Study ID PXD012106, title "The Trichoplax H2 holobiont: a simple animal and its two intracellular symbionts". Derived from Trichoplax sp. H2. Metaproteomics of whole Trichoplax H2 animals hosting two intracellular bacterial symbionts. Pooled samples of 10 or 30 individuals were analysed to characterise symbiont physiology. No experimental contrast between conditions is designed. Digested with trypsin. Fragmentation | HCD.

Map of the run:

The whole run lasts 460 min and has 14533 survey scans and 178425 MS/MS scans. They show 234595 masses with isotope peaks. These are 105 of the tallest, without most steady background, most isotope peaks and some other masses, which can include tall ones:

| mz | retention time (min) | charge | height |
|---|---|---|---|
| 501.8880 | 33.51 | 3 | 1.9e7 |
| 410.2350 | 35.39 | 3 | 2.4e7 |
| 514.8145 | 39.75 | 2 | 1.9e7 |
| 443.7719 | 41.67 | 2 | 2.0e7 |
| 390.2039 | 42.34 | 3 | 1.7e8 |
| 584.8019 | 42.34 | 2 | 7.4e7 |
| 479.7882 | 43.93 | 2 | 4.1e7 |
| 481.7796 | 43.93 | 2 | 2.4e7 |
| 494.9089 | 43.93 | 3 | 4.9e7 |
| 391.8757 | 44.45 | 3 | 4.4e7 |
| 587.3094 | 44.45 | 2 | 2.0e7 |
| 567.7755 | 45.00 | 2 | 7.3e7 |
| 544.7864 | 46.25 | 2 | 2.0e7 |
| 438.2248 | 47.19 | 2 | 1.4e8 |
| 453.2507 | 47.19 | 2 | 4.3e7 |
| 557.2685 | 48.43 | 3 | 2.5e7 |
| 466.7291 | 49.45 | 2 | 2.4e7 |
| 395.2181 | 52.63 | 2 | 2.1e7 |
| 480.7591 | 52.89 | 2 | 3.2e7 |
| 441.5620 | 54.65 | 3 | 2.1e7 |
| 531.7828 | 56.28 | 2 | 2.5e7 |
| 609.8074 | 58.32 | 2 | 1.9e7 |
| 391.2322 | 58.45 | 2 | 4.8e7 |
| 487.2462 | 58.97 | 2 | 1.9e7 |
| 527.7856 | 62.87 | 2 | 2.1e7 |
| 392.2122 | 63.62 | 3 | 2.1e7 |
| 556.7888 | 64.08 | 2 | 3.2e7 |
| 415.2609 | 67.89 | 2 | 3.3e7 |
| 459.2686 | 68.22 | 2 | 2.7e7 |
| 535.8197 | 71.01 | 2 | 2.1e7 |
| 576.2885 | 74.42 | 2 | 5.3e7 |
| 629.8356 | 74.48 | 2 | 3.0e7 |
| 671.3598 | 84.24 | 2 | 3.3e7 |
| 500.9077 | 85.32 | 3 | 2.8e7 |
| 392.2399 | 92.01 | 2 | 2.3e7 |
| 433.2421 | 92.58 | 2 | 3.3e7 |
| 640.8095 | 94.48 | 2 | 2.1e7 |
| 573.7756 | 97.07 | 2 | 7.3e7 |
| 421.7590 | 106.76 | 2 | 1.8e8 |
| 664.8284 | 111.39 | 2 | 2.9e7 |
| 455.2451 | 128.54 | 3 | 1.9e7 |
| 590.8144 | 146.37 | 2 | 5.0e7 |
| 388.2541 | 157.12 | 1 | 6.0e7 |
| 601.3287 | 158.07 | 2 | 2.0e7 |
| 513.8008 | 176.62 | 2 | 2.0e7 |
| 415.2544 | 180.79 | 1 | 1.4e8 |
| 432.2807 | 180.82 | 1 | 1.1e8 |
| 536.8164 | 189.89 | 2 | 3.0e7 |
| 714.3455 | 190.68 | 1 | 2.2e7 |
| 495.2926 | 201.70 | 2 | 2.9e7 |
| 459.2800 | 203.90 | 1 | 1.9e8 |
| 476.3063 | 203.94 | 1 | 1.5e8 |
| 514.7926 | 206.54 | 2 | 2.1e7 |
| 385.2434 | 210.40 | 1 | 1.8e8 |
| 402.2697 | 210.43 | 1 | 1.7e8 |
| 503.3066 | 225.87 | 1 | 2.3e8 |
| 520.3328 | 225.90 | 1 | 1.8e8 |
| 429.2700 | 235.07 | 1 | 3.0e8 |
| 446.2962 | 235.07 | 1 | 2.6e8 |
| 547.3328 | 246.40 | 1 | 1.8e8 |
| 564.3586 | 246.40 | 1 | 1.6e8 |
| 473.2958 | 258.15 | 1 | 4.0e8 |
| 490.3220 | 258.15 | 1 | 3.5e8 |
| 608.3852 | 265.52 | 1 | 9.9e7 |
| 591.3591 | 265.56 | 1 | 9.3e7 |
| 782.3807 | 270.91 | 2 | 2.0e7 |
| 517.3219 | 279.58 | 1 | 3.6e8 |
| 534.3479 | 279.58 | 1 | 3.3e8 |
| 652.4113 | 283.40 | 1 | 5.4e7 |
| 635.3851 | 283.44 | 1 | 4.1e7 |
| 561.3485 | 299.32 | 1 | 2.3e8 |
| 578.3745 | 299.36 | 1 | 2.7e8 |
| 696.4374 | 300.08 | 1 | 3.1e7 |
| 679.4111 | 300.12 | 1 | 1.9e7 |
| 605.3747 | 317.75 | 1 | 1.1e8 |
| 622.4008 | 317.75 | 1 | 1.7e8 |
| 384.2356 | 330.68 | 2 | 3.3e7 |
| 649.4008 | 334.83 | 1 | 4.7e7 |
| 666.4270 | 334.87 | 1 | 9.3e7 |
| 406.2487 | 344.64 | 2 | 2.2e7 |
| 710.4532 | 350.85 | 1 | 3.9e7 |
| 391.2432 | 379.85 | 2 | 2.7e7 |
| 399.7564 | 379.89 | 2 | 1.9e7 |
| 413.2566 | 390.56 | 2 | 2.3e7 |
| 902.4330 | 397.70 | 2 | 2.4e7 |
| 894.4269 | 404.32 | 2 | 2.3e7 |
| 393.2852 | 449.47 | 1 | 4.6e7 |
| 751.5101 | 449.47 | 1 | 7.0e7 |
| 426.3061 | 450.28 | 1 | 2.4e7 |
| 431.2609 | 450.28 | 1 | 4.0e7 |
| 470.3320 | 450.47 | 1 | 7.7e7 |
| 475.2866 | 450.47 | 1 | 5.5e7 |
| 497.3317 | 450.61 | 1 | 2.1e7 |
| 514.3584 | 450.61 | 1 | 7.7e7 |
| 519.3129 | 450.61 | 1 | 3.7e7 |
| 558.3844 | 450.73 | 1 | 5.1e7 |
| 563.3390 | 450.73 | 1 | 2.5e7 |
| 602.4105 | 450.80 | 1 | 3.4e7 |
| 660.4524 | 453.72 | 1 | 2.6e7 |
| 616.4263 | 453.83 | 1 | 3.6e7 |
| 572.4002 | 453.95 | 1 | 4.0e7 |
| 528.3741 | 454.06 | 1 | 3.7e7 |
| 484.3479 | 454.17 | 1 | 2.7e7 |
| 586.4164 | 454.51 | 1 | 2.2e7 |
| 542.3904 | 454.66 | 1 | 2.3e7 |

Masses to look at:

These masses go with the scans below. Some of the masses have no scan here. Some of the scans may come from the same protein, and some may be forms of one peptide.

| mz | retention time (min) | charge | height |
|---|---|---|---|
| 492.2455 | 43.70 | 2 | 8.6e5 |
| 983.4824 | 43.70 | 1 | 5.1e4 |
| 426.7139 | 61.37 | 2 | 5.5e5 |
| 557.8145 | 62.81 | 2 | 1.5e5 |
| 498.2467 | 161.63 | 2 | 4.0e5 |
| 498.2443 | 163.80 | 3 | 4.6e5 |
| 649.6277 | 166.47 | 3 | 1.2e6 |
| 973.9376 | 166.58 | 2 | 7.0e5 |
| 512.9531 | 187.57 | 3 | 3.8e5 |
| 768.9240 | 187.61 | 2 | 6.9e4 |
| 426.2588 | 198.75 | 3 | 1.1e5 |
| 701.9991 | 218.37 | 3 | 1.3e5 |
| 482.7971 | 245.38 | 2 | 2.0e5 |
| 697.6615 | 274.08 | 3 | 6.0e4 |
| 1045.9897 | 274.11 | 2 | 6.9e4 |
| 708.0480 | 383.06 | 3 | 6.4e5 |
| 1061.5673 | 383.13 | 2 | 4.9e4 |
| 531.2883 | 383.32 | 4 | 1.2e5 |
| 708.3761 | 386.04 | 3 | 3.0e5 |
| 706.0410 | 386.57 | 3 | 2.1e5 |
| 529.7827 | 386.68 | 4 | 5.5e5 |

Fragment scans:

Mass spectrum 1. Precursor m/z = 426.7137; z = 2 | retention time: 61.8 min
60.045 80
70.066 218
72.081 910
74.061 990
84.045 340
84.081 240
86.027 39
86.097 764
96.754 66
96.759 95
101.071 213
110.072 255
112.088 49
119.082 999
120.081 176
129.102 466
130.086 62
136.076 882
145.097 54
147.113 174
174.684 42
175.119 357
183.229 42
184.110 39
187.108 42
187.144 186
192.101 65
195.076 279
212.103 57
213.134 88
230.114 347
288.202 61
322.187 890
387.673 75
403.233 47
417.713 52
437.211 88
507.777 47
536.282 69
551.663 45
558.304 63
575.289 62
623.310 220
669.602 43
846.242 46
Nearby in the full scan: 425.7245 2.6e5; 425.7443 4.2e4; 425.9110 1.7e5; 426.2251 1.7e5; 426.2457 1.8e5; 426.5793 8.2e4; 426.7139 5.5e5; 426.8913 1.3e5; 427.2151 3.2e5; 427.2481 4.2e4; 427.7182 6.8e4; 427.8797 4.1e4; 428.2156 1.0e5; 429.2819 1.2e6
Putative peptide: TQSVDFR (confidence 0.98)
Protein: Aldehyde dehydrogenase (TRIADDRAFT_59449, B3S5R6, Trichoplax adhaerens)
What each peak is: {"74.061": "a1", "72.081": "immonium V", "322.187": "y2", "175.119": "y1", "230.114": "b2", "84.045": "immonium Q-17", "623.310": "y5", "101.071": "immonium Q", "120.081": "immonium F", "437.211": "y3", "60.045": "immonium S", "536.282": "y4", "212.103": "b2-18", "417.713": "parent-18^2", "112.088": "immonium R-17"}

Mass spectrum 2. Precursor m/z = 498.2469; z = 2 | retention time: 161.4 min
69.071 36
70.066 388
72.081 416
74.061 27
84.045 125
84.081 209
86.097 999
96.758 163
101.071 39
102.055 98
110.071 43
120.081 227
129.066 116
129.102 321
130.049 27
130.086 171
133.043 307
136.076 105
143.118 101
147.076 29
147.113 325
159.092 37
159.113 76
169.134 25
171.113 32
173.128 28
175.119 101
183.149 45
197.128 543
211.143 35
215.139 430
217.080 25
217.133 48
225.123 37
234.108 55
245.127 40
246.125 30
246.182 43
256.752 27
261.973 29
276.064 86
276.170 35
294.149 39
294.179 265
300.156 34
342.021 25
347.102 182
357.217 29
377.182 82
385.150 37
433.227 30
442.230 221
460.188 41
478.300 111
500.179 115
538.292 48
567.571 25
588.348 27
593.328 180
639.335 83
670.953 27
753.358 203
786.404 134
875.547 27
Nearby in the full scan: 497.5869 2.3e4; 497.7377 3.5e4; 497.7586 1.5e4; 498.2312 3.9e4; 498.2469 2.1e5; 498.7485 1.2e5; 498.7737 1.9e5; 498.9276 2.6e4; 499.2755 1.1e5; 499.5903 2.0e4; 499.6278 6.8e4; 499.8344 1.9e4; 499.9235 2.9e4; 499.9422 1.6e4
Putative peptide: EIC(cam)DAIFK (confidence 0.99)
Protein: Aldehyde dehydrogenase (TRIADDRAFT_59449, B3S5R6, Trichoplax adhaerens)
What each peak is: {"86.097": "immonium L/I", "215.139": "a2", "147.113": "y1", "129.102": "y1-18", "133.043": "immonium C(cam)", "294.179": "y2", "120.081": "immonium F", "84.081": "immonium K-17", "753.358": "y6", "347.102": "internal C(cam)DA", "593.328": "y5", "130.086": "y1-17", "84.045": "immonium E-18", "500.179": "b4-18", "478.300": "y4", "102.055": "a1", "276.064": "internal C(cam)D", "377.182": "y6^2", "385.150": "b3-18", "225.123": "b2-18", "276.170": "y2-18", "300.156": "internal DAI"}

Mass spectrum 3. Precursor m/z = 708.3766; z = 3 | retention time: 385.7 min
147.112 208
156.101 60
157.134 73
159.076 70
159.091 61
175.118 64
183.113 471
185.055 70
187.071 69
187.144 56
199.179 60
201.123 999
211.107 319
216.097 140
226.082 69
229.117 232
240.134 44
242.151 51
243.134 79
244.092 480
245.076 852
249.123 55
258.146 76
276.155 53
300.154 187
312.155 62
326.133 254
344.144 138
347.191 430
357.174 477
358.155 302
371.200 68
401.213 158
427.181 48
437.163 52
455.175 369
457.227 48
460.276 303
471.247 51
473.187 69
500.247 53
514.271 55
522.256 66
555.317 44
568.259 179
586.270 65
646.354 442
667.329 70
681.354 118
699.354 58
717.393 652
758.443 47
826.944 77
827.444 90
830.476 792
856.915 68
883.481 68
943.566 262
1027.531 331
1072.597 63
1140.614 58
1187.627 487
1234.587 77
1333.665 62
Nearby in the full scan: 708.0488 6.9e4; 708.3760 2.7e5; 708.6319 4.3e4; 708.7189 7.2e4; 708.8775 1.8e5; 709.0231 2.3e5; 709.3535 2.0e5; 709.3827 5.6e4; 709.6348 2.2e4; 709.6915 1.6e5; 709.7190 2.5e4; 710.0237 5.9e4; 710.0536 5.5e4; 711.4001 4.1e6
Putative peptide: N(deam)ELIAAIQELPQWSKPER (confidence 0.80); else NELIAAIQELPQWSKPER at M+1 (confidence 0.05); else something else (confidence 0.15)
Protein: Aldehyde dehydrogenase (TRIADDRAFT_59449, B3S5R6, Trichoplax adhaerens)
What each peak is (best match): {"245.076": "b2", "1027.531": "y8", "401.213": "y3", "827.444": "y14^2+i", "826.944": "y14^2", "883.481": "y15^2", "175.118": "y1", "159.091": "immonium W", "1140.614": "y9", "699.354": "y11^2", "514.271": "y8^2", "471.247": "b4", "457.227": "y7-17^2"}

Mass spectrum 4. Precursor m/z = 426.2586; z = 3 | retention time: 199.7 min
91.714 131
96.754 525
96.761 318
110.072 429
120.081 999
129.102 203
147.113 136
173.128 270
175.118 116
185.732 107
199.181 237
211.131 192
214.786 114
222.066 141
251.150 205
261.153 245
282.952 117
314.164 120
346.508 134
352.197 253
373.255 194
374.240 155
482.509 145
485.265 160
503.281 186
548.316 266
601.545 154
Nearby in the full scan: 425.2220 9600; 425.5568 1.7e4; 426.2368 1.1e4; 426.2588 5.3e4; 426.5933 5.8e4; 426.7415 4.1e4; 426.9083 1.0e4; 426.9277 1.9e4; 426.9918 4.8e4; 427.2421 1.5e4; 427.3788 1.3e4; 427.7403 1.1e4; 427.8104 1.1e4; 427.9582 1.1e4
Putative peptide: HLTPVILELGGK (confidence 0.99)
Protein: Aldehyde dehydrogenase (TRIADDRAFT_59449, B3S5R6, Trichoplax adhaerens)
What each peak is: {"110.072": "immonium H", "548.316": "b5", "352.197": "b3", "261.153": "y3", "251.150": "b2", "129.102": "y1-18", "503.281": "y5", "485.265": "y5-18", "374.240": "y4", "147.113": "y1"}

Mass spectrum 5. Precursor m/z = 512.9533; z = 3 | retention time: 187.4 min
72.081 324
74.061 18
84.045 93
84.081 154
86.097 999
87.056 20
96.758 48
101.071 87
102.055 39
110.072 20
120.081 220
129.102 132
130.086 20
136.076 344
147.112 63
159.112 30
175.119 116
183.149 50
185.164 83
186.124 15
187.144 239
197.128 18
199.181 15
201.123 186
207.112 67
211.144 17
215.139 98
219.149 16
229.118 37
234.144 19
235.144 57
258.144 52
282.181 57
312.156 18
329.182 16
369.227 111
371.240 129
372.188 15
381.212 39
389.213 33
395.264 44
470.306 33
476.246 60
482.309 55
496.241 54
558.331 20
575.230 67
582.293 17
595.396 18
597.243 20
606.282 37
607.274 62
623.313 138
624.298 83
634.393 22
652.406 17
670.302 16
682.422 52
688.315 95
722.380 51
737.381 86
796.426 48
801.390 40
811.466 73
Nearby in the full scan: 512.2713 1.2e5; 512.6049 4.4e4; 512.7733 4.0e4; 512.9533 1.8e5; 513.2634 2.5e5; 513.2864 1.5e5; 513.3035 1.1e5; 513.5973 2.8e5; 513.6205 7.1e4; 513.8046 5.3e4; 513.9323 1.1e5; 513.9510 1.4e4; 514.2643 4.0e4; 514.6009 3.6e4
Putative peptide: EKPLALYVFSNQK (confidence 0.99)
Protein: Aldehyde dehydrogenase (TRIADDRAFT_59449, B3S5R6, Trichoplax adhaerens)
What each peak is: {"86.097": "immonium L/I", "136.076": "immonium Y", "72.081": "immonium V", "120.081": "immonium F", "84.081": "immonium K-17", "623.313": "y5", "129.102": "y1-18", "84.045": "immonium E-18", "101.071": "immonium Q", "147.112": "y1", "476.246": "y4", "282.181": "internal PLA", "258.144": "b2", "722.380": "y6", "183.149": "internal PL-28", "395.264": "internal PLAL", "102.055": "a1", "606.282": "y5-17", "389.213": "y3", "634.393": "b6-18", "558.331": "internal PLALY", "87.056": "immonium N", "130.086": "y1-17", "74.061": "y1^2", "652.406": "b6", "211.144": "internal PL", "372.188": "y3-17"}
Further peaks fit a co-eluting peptide: KSEDDLLLQDFSK, 3+, precursor 513.26. Ions: y2 234.144, y3 381.212, y4 496.241, b5 575.230, y5 624.298, b6 688.315, y6 737.381

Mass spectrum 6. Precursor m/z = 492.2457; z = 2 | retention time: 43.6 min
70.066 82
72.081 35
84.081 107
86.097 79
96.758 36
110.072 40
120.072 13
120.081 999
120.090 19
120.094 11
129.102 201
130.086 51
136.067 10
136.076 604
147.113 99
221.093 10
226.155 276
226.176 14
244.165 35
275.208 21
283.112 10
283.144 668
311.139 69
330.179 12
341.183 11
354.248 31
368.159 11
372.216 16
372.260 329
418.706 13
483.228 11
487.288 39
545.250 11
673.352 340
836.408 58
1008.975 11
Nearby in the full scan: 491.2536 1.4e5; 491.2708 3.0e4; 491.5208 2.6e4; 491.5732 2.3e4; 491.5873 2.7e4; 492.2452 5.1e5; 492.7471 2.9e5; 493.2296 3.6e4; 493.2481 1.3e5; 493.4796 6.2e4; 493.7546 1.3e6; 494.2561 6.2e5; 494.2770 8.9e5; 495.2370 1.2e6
Putative peptide: FYGEDPKK (confidence 0.99)
Protein: Aldehyde dehydrogenase (TRIADDRAFT_59449, B3S5R6, Trichoplax adhaerens)
What each peak is: {"120.081": "immonium F", "283.144": "a2", "136.076": "immonium Y", "673.352": "y6", "372.260": "y3", "226.155": "internal PK", "129.102": "y1-18", "84.081": "immonium K-17", "147.113": "y1", "70.066": "immonium P", "311.139": "b2", "836.408": "y7", "130.086": "y1-17", "487.288": "y4", "354.248": "y3-18", "275.208": "y2", "418.706": "y7^2", "368.159": "b3", "341.183": "internal DPK", "221.093": "internal YG"}

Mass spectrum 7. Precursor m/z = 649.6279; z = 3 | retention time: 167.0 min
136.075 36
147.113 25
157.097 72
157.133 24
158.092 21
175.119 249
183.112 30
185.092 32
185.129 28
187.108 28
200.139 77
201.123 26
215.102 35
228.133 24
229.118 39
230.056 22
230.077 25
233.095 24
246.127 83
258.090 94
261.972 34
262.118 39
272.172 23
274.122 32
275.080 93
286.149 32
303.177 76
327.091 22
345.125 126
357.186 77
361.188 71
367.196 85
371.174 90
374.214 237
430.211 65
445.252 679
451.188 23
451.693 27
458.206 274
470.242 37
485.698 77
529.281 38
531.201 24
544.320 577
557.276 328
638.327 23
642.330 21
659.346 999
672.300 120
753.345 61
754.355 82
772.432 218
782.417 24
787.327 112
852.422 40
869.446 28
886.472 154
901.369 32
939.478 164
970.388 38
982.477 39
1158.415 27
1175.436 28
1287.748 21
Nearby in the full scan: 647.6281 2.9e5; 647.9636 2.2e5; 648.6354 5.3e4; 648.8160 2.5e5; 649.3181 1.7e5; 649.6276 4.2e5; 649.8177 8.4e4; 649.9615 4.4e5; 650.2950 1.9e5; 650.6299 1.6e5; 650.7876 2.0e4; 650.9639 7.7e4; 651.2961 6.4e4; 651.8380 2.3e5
Putative peptide: SPC(cam)IVDDNC(cam)NIDVAAQR (confidence 0.99)
Protein: Aldehyde dehydrogenase (TRIADDRAFT_59449, B3S5R6, Trichoplax adhaerens)
What each peak is: {"659.346": "y6", "445.252": "y4", "544.320": "y5", "557.276": "b5", "458.206": "b4", "175.119": "y1", "374.214": "y3", "772.432": "y7", "886.472": "y8", "345.125": "b3", "672.300": "b6", "787.327": "b7", "258.090": "internal PC(cam)", "275.080": "internal NC(cam)", "371.174": "internal PC(cam)I", "246.127": "internal C(cam)I-28", "200.139": "internal NI-28", "357.186": "y3-17", "303.177": "y2", "157.097": "a2", "430.211": "a4", "229.118": "internal ID", "529.281": "a5", "470.242": "internal PC(cam)IV", "215.102": "internal VD", "274.122": "internal C(cam)I", "185.092": "b2", "901.369": "b8", "286.149": "y2-17", "187.108": "internal VD-28", "1175.436": "b10", "869.446": "y8-17", "1158.415": "b10-17", "201.123": "internal ID-28", "230.077": "internal DN", "228.133": "internal NI", "158.092": "y1-17"}

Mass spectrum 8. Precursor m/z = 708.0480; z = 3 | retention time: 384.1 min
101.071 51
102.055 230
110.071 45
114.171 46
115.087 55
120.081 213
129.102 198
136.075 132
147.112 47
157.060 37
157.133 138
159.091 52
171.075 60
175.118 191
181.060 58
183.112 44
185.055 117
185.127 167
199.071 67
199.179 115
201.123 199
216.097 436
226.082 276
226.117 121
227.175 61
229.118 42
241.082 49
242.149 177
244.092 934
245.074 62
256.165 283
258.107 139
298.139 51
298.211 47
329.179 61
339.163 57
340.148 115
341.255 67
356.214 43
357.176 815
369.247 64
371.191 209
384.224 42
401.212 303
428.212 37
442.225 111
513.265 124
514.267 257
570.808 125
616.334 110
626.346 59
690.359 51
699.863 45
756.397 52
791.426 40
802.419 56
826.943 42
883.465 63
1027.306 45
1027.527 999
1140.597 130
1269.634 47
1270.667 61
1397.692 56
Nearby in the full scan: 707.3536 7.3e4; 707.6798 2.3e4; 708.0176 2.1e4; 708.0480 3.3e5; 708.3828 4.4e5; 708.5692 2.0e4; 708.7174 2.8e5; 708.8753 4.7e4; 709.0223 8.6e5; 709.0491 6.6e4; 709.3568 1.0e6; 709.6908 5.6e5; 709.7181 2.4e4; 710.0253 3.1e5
Putative peptide: NELIAAIQELPQWSKPER (confidence 0.99)
Protein: Aldehyde dehydrogenase (TRIADDRAFT_59449, B3S5R6, Trichoplax adhaerens)
What each peak is: {"1027.527": "y8", "244.092": "b2", "357.176": "b3", "216.097": "a2", "401.212": "y3", "256.165": "internal IAA", "226.082": "b2-18", "514.267": "y8^2", "102.055": "immonium E", "371.191": "internal IQE", "175.118": "y1", "242.149": "internal IQ", "185.127": "internal IA", "258.107": "internal QE", "157.133": "internal IA-28", "1140.597": "y9", "570.808": "y9^2", "226.117": "internal PQ", "199.179": "internal LI-28", "340.148": "b3-17", "442.225": "internal AIQE", "616.334": "y5", "369.247": "internal LIAA", "329.179": "a3", "227.175": "internal LI", "339.163": "b3-18", "802.419": "y6", "1397.692": "y11", "159.091": "immonium W", "690.359": "y11-18^2", "101.071": "immonium Q", "298.211": "internal LIA", "1269.634": "y10", "356.214": "internal ELI", "826.943": "y14^2", "384.224": "internal AAIQ", "791.426": "y13^2"}

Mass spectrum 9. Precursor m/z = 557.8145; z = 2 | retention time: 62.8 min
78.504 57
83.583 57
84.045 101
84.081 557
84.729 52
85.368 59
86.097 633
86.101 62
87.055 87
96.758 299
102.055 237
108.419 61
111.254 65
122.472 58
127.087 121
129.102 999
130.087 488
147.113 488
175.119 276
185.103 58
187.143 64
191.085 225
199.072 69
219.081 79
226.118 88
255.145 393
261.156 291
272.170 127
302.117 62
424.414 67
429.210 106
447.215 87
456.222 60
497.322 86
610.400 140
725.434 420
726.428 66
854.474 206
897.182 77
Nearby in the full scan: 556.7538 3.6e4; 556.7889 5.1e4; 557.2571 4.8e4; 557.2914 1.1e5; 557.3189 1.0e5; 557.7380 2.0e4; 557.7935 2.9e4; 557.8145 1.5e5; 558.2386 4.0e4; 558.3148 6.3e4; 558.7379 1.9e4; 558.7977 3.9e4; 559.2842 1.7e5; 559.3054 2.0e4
Putative peptide: RVAGLIDENK (confidence 0.99)
Protein: Aldehyde dehydrogenase (TRIADDRAFT_59449, B3S5R6, Trichoplax adhaerens)
What each peak is: {"129.102": "y1-18", "86.097": "immonium L/I", "84.081": "immonium K-17", "130.087": "y1-17", "147.113": "y1", "725.434": "b7", "261.156": "y2", "102.055": "immonium E", "854.474": "b8", "610.400": "b6", "84.045": "immonium E-18", "87.055": "immonium N", "497.322": "b5"}

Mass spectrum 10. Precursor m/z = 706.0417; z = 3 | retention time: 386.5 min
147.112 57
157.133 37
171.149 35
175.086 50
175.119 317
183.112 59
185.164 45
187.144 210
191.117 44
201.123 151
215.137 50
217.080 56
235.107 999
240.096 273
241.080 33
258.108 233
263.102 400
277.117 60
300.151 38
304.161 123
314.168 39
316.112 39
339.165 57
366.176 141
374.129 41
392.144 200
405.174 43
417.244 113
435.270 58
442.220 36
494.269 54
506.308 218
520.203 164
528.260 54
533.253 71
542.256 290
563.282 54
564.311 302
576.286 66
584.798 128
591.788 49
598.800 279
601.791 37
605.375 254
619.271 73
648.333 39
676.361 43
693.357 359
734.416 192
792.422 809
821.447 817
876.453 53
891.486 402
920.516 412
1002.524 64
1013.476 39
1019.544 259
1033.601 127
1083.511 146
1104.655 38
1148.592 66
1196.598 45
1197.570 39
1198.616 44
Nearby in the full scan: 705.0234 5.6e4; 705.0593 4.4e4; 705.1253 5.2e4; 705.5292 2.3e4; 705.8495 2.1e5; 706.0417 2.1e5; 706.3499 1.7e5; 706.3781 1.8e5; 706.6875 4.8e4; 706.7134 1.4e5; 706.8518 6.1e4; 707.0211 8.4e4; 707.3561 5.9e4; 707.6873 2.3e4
Putative peptide: DLHKPYEEALVSEVAFLR (confidence 0.99)
Protein: Aldehyde dehydrogenase (TRIADDRAFT_59449, B3S5R6, Trichoplax adhaerens)
What each peak is: {"821.447": "y7", "920.516": "y8", "175.119": "y1", "542.256": "b9^2", "598.800": "b10^2", "605.375": "y5", "506.308": "y4", "734.416": "y6", "201.123": "a2", "1083.511": "b9", "366.176": "b3", "1033.601": "y9", "533.253": "b9-18^2", "435.270": "y3", "494.269": "b4", "1196.598": "b10", "648.333": "b11^2", "314.168": "internal EAL", "442.220": "b7^2"}
Further peaks fit a co-eluting peptide: DFEQVVEFIER, 2+, precursor 705.85. Ions: b2 263.102, y2 304.161, b3 392.144, y3 417.244, b4 520.203, y4 564.311, b5 619.271, y5 693.357, y6 792.422, y7 891.486, y8 1019.544, y9 1148.592

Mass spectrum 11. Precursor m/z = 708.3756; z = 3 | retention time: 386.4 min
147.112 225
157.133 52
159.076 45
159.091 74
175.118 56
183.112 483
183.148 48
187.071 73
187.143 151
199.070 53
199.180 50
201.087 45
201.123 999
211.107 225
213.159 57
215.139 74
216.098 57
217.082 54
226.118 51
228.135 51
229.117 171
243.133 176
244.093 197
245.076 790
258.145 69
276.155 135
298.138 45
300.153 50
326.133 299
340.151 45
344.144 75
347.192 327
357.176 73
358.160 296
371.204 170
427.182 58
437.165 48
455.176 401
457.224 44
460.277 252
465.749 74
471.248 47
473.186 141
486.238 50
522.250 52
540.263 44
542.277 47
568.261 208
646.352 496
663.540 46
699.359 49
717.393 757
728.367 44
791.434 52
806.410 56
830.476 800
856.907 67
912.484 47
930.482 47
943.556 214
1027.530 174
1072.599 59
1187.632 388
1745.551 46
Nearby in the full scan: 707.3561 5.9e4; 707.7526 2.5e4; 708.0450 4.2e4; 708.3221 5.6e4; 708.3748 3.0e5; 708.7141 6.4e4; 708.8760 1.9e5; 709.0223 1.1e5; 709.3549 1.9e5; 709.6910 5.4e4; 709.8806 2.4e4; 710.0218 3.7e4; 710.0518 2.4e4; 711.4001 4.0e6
Relative to scan 8, the neutral mass is about 0.98 Da heavier. Shared peaks include scan 8's y1, y8 and y13^2. Moved by the same mass: that scan's b2 to 245.076, b3 to 358.160.
Putative peptide: N(deam)ELIAAIQELPQWSKPER (confidence 0.85); else something else (confidence 0.15)
Protein: Aldehyde dehydrogenase (TRIADDRAFT_59449, B3S5R6, Trichoplax adhaerens)
What each peak is: {"245.076": "b2", "358.160": "b3", "1027.530": "y8", "465.749": "y7^2", "159.091": "immonium W", "175.118": "y1", "217.082": "a2", "791.434": "y13^2", "699.359": "y11^2", "912.484": "y7-18", "930.482": "y7", "542.277": "b5", "471.248": "b4", "340.151": "b3-18", "457.224": "y7-17^2"}

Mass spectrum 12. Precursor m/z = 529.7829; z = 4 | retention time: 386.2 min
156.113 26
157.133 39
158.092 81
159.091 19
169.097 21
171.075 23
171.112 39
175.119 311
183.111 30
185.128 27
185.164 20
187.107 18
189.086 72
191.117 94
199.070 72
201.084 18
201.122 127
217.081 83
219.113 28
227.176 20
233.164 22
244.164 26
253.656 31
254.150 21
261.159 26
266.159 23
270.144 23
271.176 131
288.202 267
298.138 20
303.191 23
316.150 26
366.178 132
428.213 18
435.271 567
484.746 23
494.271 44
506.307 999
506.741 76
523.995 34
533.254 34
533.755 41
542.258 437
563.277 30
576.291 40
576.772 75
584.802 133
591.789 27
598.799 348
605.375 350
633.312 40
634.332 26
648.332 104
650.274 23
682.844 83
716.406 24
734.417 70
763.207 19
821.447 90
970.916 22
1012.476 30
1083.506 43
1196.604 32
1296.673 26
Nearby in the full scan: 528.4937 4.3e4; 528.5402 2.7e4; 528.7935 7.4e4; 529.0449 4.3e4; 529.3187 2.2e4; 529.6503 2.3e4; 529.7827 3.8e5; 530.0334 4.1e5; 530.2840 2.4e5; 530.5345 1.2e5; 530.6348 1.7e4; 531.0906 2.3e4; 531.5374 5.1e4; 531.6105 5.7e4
The same neutral mass as scan 10, at another charge and at about the same time. Recurring here: that scan's b10^2, b11^2, y1, y3, y4, y5, y6 and y7.
Putative peptide: DLHKPYEEALVSEVAFLR (confidence 0.99)
Protein: Aldehyde dehydrogenase (TRIADDRAFT_59449, B3S5R6, Trichoplax adhaerens)
What each peak is: {"506.307": "y4", "435.271": "y3", "542.258": "b9^2", "605.375": "y5", "598.799": "b10^2", "175.119": "y1", "288.202": "y2", "366.178": "b3", "271.176": "y2-17", "201.122": "a2", "648.332": "b11^2", "191.117": "internal AF-28", "821.447": "y7", "682.844": "b12-18^2", "217.081": "internal SE", "158.092": "y1-17", "506.741": "b8^2", "189.086": "internal SE-28", "199.070": "internal SE-18", "734.417": "y6", "494.271": "b4", "1083.506": "b9", "533.755": "b9-18^2+i", "171.112": "internal VA", "157.133": "internal AL-28", "533.254": "b9-18^2", "253.656": "y4^2", "1012.476": "b8", "219.113": "internal AF", "185.128": "internal AL", "316.150": "internal VSE", "261.159": "internal FL", "716.406": "y6-18", "303.191": "y5^2", "266.159": "internal HK", "233.164": "internal FL-28", "169.097": "internal VS-18", "298.138": "internal VSE-18", "187.107": "internal VS"}

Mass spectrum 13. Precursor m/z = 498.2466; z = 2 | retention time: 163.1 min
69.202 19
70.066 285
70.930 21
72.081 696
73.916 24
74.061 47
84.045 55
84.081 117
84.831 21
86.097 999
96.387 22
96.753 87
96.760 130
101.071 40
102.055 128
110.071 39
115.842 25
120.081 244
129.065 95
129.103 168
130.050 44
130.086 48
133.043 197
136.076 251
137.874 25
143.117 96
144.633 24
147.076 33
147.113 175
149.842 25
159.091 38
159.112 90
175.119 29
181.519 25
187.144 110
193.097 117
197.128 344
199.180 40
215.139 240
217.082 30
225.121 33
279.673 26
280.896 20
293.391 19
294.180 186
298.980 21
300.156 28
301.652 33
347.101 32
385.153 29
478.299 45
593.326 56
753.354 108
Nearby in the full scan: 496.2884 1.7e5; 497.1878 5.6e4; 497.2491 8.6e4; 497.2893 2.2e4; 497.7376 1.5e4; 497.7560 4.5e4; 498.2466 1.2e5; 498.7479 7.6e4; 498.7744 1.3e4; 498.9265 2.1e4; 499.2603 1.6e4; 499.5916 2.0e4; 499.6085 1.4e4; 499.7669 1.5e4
Same precursor as scan 2, but 2 min later. Recurring here: scan 2's y1, y2, y4, y5 and y6.
Putative peptide: EIC(cam)DAIFK (confidence 0.99)
Protein: Aldehyde dehydrogenase (TRIADDRAFT_59449, B3S5R6, Trichoplax adhaerens)
What each peak is: {"86.097": "immonium L/I", "120.081": "immonium F", "215.139": "a2", "133.043": "immonium C(cam)", "294.180": "y2", "147.113": "y1", "129.103": "y1-18", "102.055": "a1", "84.081": "immonium K-17", "753.354": "y6", "593.326": "y5", "84.045": "immonium E-18", "130.086": "y1-17", "478.299": "y4", "225.121": "b2-18", "347.101": "internal C(cam)DA", "385.153": "b3-18", "300.156": "internal DAI"}

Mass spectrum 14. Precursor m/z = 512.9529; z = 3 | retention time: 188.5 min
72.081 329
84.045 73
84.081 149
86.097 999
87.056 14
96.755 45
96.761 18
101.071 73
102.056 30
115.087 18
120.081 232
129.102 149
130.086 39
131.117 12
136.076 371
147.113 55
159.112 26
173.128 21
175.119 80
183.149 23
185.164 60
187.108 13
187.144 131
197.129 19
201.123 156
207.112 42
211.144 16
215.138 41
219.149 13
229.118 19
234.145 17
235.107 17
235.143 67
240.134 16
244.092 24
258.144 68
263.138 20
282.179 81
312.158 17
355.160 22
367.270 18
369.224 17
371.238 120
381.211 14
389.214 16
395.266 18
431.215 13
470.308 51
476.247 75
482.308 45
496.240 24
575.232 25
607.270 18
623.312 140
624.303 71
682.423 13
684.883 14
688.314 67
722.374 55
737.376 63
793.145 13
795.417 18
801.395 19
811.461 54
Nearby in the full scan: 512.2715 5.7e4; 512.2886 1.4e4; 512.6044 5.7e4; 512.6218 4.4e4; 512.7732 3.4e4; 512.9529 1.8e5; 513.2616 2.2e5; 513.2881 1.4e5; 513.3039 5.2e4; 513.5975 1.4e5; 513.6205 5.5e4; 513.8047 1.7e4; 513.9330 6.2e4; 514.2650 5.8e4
Same precursor as scan 5. Shared peaks include that scan's b2, y1, y3, y4, y5 and y6.
Putative peptide: EKPLALYVFSNQK (confidence 0.99)
Protein: Aldehyde dehydrogenase (TRIADDRAFT_59449, B3S5R6, Trichoplax adhaerens)
What each peak is: {"86.097": "immonium L/I", "136.076": "immonium Y", "72.081": "immonium V", "120.081": "immonium F", "84.081": "immonium K-17", "129.102": "y1-18", "623.312": "y5", "282.179": "internal PLA", "476.247": "y4", "84.045": "immonium E-18", "101.071": "immonium Q", "258.144": "b2", "235.143": "internal YV-28", "147.113": "y1", "722.374": "y6", "207.112": "internal FS-28", "130.086": "y1-17", "102.056": "a1", "183.149": "internal PL-28", "263.138": "internal YV", "395.266": "internal PLAL", "312.158": "y5^2", "235.107": "internal FS", "211.144": "internal PL", "240.134": "b2-18", "389.214": "y3", "87.056": "immonium N"}
Further peaks fit a co-eluting peptide: KSEDDLLLQDFSK, 3+, precursor 513.26. Ions: y2 234.145, y3 381.211, y4 496.240, b5 575.232, b6 688.314, y6 737.376, b7 801.395

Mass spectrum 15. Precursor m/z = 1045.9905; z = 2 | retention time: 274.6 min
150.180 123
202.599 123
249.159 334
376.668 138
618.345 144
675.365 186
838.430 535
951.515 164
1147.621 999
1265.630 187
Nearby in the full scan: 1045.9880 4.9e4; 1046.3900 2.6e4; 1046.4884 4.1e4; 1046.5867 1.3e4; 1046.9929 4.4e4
Putative peptide: YLDNDC(cam)YPVIYGGLDVSK (confidence 0.90)
Protein: Aldehyde dehydrogenase (TRIADDRAFT_59449, B3S5R6, Trichoplax adhaerens)
What each peak is: {"838.430": "y8", "249.159": "a2", "675.365": "y7", "951.515": "y9", "618.345": "y6"}

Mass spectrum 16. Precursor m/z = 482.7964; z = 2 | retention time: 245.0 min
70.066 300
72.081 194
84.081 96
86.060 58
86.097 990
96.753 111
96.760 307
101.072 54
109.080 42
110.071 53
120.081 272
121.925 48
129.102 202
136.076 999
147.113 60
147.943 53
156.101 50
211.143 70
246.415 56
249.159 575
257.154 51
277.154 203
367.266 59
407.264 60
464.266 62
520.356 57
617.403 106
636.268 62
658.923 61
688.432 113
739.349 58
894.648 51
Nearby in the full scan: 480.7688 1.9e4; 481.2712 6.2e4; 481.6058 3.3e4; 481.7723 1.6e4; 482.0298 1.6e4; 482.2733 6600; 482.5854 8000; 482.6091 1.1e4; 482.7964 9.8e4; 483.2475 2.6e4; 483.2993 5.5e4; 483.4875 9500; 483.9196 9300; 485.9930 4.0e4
Putative peptide: YLAPLLFK (confidence 0.99)
Protein: Aldehyde dehydrogenase (TRIADDRAFT_59449, B3S5R6, Trichoplax adhaerens)
What each peak is: {"136.076": "immonium Y", "86.097": "immonium L/I", "249.159": "a2", "70.066": "immonium P", "120.081": "immonium F", "277.154": "b2", "129.102": "y1-18", "688.432": "y6", "617.403": "y5", "84.081": "immonium K-17", "211.143": "internal PL", "407.264": "y3", "147.113": "y1"}

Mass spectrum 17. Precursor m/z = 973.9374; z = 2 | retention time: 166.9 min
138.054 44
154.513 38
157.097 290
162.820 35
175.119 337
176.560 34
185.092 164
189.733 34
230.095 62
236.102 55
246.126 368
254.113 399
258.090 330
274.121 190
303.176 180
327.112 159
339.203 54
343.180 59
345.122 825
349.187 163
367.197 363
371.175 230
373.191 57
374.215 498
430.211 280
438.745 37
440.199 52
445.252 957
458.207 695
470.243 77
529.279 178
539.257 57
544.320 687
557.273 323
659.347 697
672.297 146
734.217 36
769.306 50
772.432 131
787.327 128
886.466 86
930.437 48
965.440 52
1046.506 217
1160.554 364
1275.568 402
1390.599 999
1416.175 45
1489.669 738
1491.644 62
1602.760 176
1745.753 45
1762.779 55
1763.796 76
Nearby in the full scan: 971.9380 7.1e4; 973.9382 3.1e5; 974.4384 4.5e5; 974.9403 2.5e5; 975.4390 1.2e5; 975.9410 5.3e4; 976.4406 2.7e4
Same neutral mass as scan 7, in a different charge state and at about the same time. Shared peaks include scan 7's y1, y2, y3, y4, y5, y6, y7 and y8.
Putative peptide: SPC(cam)IVDDNC(cam)NIDVAAQR (confidence 0.99)
Protein: Aldehyde dehydrogenase (TRIADDRAFT_59449, B3S5R6, Trichoplax adhaerens)
What each peak is: {"1390.599": "y12", "445.252": "y4", "345.122": "b3", "1489.669": "y13", "659.347": "y6", "458.207": "b4", "544.320": "y5", "374.215": "y3", "1275.568": "y11", "246.126": "internal C(cam)I-28", "1160.554": "y10", "175.119": "y1", "258.090": "internal PC(cam)", "557.273": "b5", "157.097": "a2", "430.211": "a4", "371.175": "internal PC(cam)I", "1046.506": "y9", "274.121": "internal C(cam)I", "303.176": "y2", "529.279": "a5", "1602.760": "y14", "185.092": "b2", "327.112": "b3-18", "672.297": "b6", "772.432": "y7", "787.327": "b7", "886.466": "y8", "470.243": "internal PC(cam)IV", "1763.796": "y15+i", "230.095": "internal PC(cam)-28", "373.191": "internal C(cam)IV", "1762.779": "y15", "440.199": "b4-18", "1745.753": "y15-17"}

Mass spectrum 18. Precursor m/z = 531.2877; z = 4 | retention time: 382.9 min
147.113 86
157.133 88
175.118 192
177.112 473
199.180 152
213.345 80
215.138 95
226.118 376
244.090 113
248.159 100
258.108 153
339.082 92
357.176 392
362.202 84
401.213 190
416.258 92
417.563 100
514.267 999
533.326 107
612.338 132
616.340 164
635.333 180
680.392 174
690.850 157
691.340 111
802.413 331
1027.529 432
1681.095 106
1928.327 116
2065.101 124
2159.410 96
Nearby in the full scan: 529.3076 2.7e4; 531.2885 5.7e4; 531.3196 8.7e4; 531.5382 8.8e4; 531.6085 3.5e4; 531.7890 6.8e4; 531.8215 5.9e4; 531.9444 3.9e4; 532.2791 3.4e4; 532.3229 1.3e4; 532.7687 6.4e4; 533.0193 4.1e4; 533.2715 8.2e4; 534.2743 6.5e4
The same neutral mass as scan 8, at another charge. Shared peaks include scan 8's b2, b3, y1, y3, y5, y6, y8 and y8^2.
Putative peptide: NELIAAIQELPQWSKPER (confidence 0.99)
Protein: Aldehyde dehydrogenase (TRIADDRAFT_59449, B3S5R6, Trichoplax adhaerens)
What each peak is: {"514.267": "y8^2", "1027.529": "y8", "357.176": "b3", "226.118": "internal PQ", "802.413": "y6", "175.118": "y1", "401.213": "y3", "635.333": "y10^2", "616.340": "y5", "690.850": "y11-17^2", "258.108": "internal QE", "612.338": "b6", "244.090": "b2"}

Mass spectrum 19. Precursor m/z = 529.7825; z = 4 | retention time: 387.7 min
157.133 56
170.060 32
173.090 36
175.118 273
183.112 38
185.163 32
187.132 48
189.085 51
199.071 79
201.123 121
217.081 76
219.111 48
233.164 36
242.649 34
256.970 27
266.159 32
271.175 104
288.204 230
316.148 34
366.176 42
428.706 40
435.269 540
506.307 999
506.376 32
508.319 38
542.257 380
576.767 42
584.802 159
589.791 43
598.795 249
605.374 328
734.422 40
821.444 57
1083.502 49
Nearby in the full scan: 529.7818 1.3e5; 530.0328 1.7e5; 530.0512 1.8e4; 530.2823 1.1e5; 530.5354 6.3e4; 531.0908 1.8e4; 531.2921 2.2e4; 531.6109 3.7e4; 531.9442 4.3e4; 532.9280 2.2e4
The same precursor as scan 12, but 2 min later. Recurring here: that scan's b10^2, y1, y2, y3, y4, y5, y6 and y7.
Putative peptide: DLHKPYEEALVSEVAFLR (confidence 0.99)
Protein: Aldehyde dehydrogenase (TRIADDRAFT_59449, B3S5R6, Trichoplax adhaerens)
What each peak is: {"506.307": "y4", "435.269": "y3", "542.257": "b9^2", "605.374": "y5", "175.118": "y1", "598.795": "b10^2", "288.204": "y2", "201.123": "a2", "271.175": "y2-17", "199.071": "internal SE-18", "217.081": "internal SE", "821.444": "y7", "189.085": "internal SE-28", "1083.502": "b9", "219.111": "internal AF", "589.791": "b10-18^2", "366.176": "b3", "734.422": "y6", "316.148": "internal VSE", "266.159": "internal HK"}

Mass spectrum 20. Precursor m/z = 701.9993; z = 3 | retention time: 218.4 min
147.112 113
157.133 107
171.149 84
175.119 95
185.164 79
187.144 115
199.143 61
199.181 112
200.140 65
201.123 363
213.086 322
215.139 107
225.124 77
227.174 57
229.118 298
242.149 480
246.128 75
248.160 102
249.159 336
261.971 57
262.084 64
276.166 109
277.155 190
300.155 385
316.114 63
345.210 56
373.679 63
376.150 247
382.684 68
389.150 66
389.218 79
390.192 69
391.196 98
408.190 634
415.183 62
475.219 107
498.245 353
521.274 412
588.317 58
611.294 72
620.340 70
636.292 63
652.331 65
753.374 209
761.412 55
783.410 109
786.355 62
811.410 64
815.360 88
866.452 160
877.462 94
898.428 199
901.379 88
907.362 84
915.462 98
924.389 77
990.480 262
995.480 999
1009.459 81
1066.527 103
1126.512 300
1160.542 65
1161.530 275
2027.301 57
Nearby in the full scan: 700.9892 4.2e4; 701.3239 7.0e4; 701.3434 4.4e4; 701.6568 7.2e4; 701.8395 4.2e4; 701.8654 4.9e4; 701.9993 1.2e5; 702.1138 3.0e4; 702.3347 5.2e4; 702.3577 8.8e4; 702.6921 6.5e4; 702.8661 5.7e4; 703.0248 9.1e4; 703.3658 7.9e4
Putative peptide: YINSGQTC(cam)IAPDYVLC(cam)TK at M+1 (confidence 0.98)
Protein: Aldehyde dehydrogenase (TRIADDRAFT_59449, B3S5R6, Trichoplax adhaerens)
What each peak is: {"995.480": "y8", "408.190": "y3", "521.274": "y4", "498.245": "y8^2", "249.159": "a2", "376.150": "internal PDY", "898.428": "y7", "277.155": "b2", "147.112": "y1", "783.410": "y6", "475.219": "internal PDYV", "1066.527": "y9", "248.160": "y2", "391.196": "b3", "907.362": "b8-17", "924.389": "b8", "620.340": "y5"}

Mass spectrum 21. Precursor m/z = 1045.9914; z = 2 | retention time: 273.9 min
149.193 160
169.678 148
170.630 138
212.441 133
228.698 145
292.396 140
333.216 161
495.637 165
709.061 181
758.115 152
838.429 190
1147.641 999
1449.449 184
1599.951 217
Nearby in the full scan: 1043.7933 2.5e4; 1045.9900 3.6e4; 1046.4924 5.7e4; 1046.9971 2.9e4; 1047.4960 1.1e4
Putative peptide: YLDNDC(cam)YPVIYGGLDVSK (confidence 0.60); else something else (confidence 0.40)
Protein: Aldehyde dehydrogenase (TRIADDRAFT_59449, B3S5R6, Trichoplax adhaerens), if the peptide is right
What each peak is: {"1147.641": "y11", "838.429": "y8", "333.216": "y3"}

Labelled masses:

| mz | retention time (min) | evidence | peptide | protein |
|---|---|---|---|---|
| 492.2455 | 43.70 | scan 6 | FYGEDPKK | Aldehyde dehydrogenase (B3S5R6) |
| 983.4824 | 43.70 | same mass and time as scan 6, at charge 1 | FYGEDPKK | Aldehyde dehydrogenase (B3S5R6) |
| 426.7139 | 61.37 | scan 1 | TQSVDFR | Aldehyde dehydrogenase (B3S5R6) |
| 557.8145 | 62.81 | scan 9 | RVAGLIDENK | Aldehyde dehydrogenase (B3S5R6) |
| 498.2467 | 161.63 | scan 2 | EIC(cam)DAIFK | Aldehyde dehydrogenase (B3S5R6) |
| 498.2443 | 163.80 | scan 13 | EIC(cam)DAIFK | Aldehyde dehydrogenase (B3S5R6) |
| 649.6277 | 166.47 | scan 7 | SPC(cam)IVDDNC(cam)NIDVAAQR | Aldehyde dehydrogenase (B3S5R6) |
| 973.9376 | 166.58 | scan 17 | SPC(cam)IVDDNC(cam)NIDVAAQR | Aldehyde dehydrogenase (B3S5R6) |
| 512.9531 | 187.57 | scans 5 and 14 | EKPLALYVFSNQK | Aldehyde dehydrogenase (B3S5R6) |
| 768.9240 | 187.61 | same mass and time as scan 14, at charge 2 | EKPLALYVFSNQK | Aldehyde dehydrogenase (B3S5R6) |
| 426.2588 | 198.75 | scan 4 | HLTPVILELGGK | Aldehyde dehydrogenase (B3S5R6) |
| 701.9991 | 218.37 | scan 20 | YINSGQTC(cam)IAPDYVLC(cam)TK at M+1 | Aldehyde dehydrogenase (B3S5R6) |
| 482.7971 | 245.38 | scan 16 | YLAPLLFK | Aldehyde dehydrogenase (B3S5R6) |
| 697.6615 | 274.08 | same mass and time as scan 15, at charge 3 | YLDNDC(cam)YPVIYGGLDVSK | Aldehyde dehydrogenase (B3S5R6) |
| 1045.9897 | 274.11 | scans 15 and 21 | YLDNDC(cam)YPVIYGGLDVSK | Aldehyde dehydrogenase (B3S5R6) |
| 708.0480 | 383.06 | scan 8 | NELIAAIQELPQWSKPER | Aldehyde dehydrogenase (B3S5R6) |
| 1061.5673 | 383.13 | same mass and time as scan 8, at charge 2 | NELIAAIQELPQWSKPER | Aldehyde dehydrogenase (B3S5R6) |
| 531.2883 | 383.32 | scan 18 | NELIAAIQELPQWSKPER | Aldehyde dehydrogenase (B3S5R6) |
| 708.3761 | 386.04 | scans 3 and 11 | N(deam)ELIAAIQELPQWSKPER | Aldehyde dehydrogenase (B3S5R6) |
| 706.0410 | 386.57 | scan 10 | DLHKPYEEALVSEVAFLR | Aldehyde dehydrogenase (B3S5R6) |
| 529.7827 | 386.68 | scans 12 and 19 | DLHKPYEEALVSEVAFLR | Aldehyde dehydrogenase (B3S5R6) |

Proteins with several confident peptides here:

- Scans 1, 2, 3, 4, 5, 6, 7, 8, 9, 10, 11, 12, 13, 14, 15, 16, 17, 18, 19 and 20: 12 peptides of Aldehyde dehydrogenase (TRIADDRAFT_59449, B3S5R6, Trichoplax adhaerens). These scans cover residues 52-58, 75-118, 189-206, 235-263, 269-286, 303-310, 325-334, 391-403 and 485-492 of its 531 residues. Scan 21 may belong here too.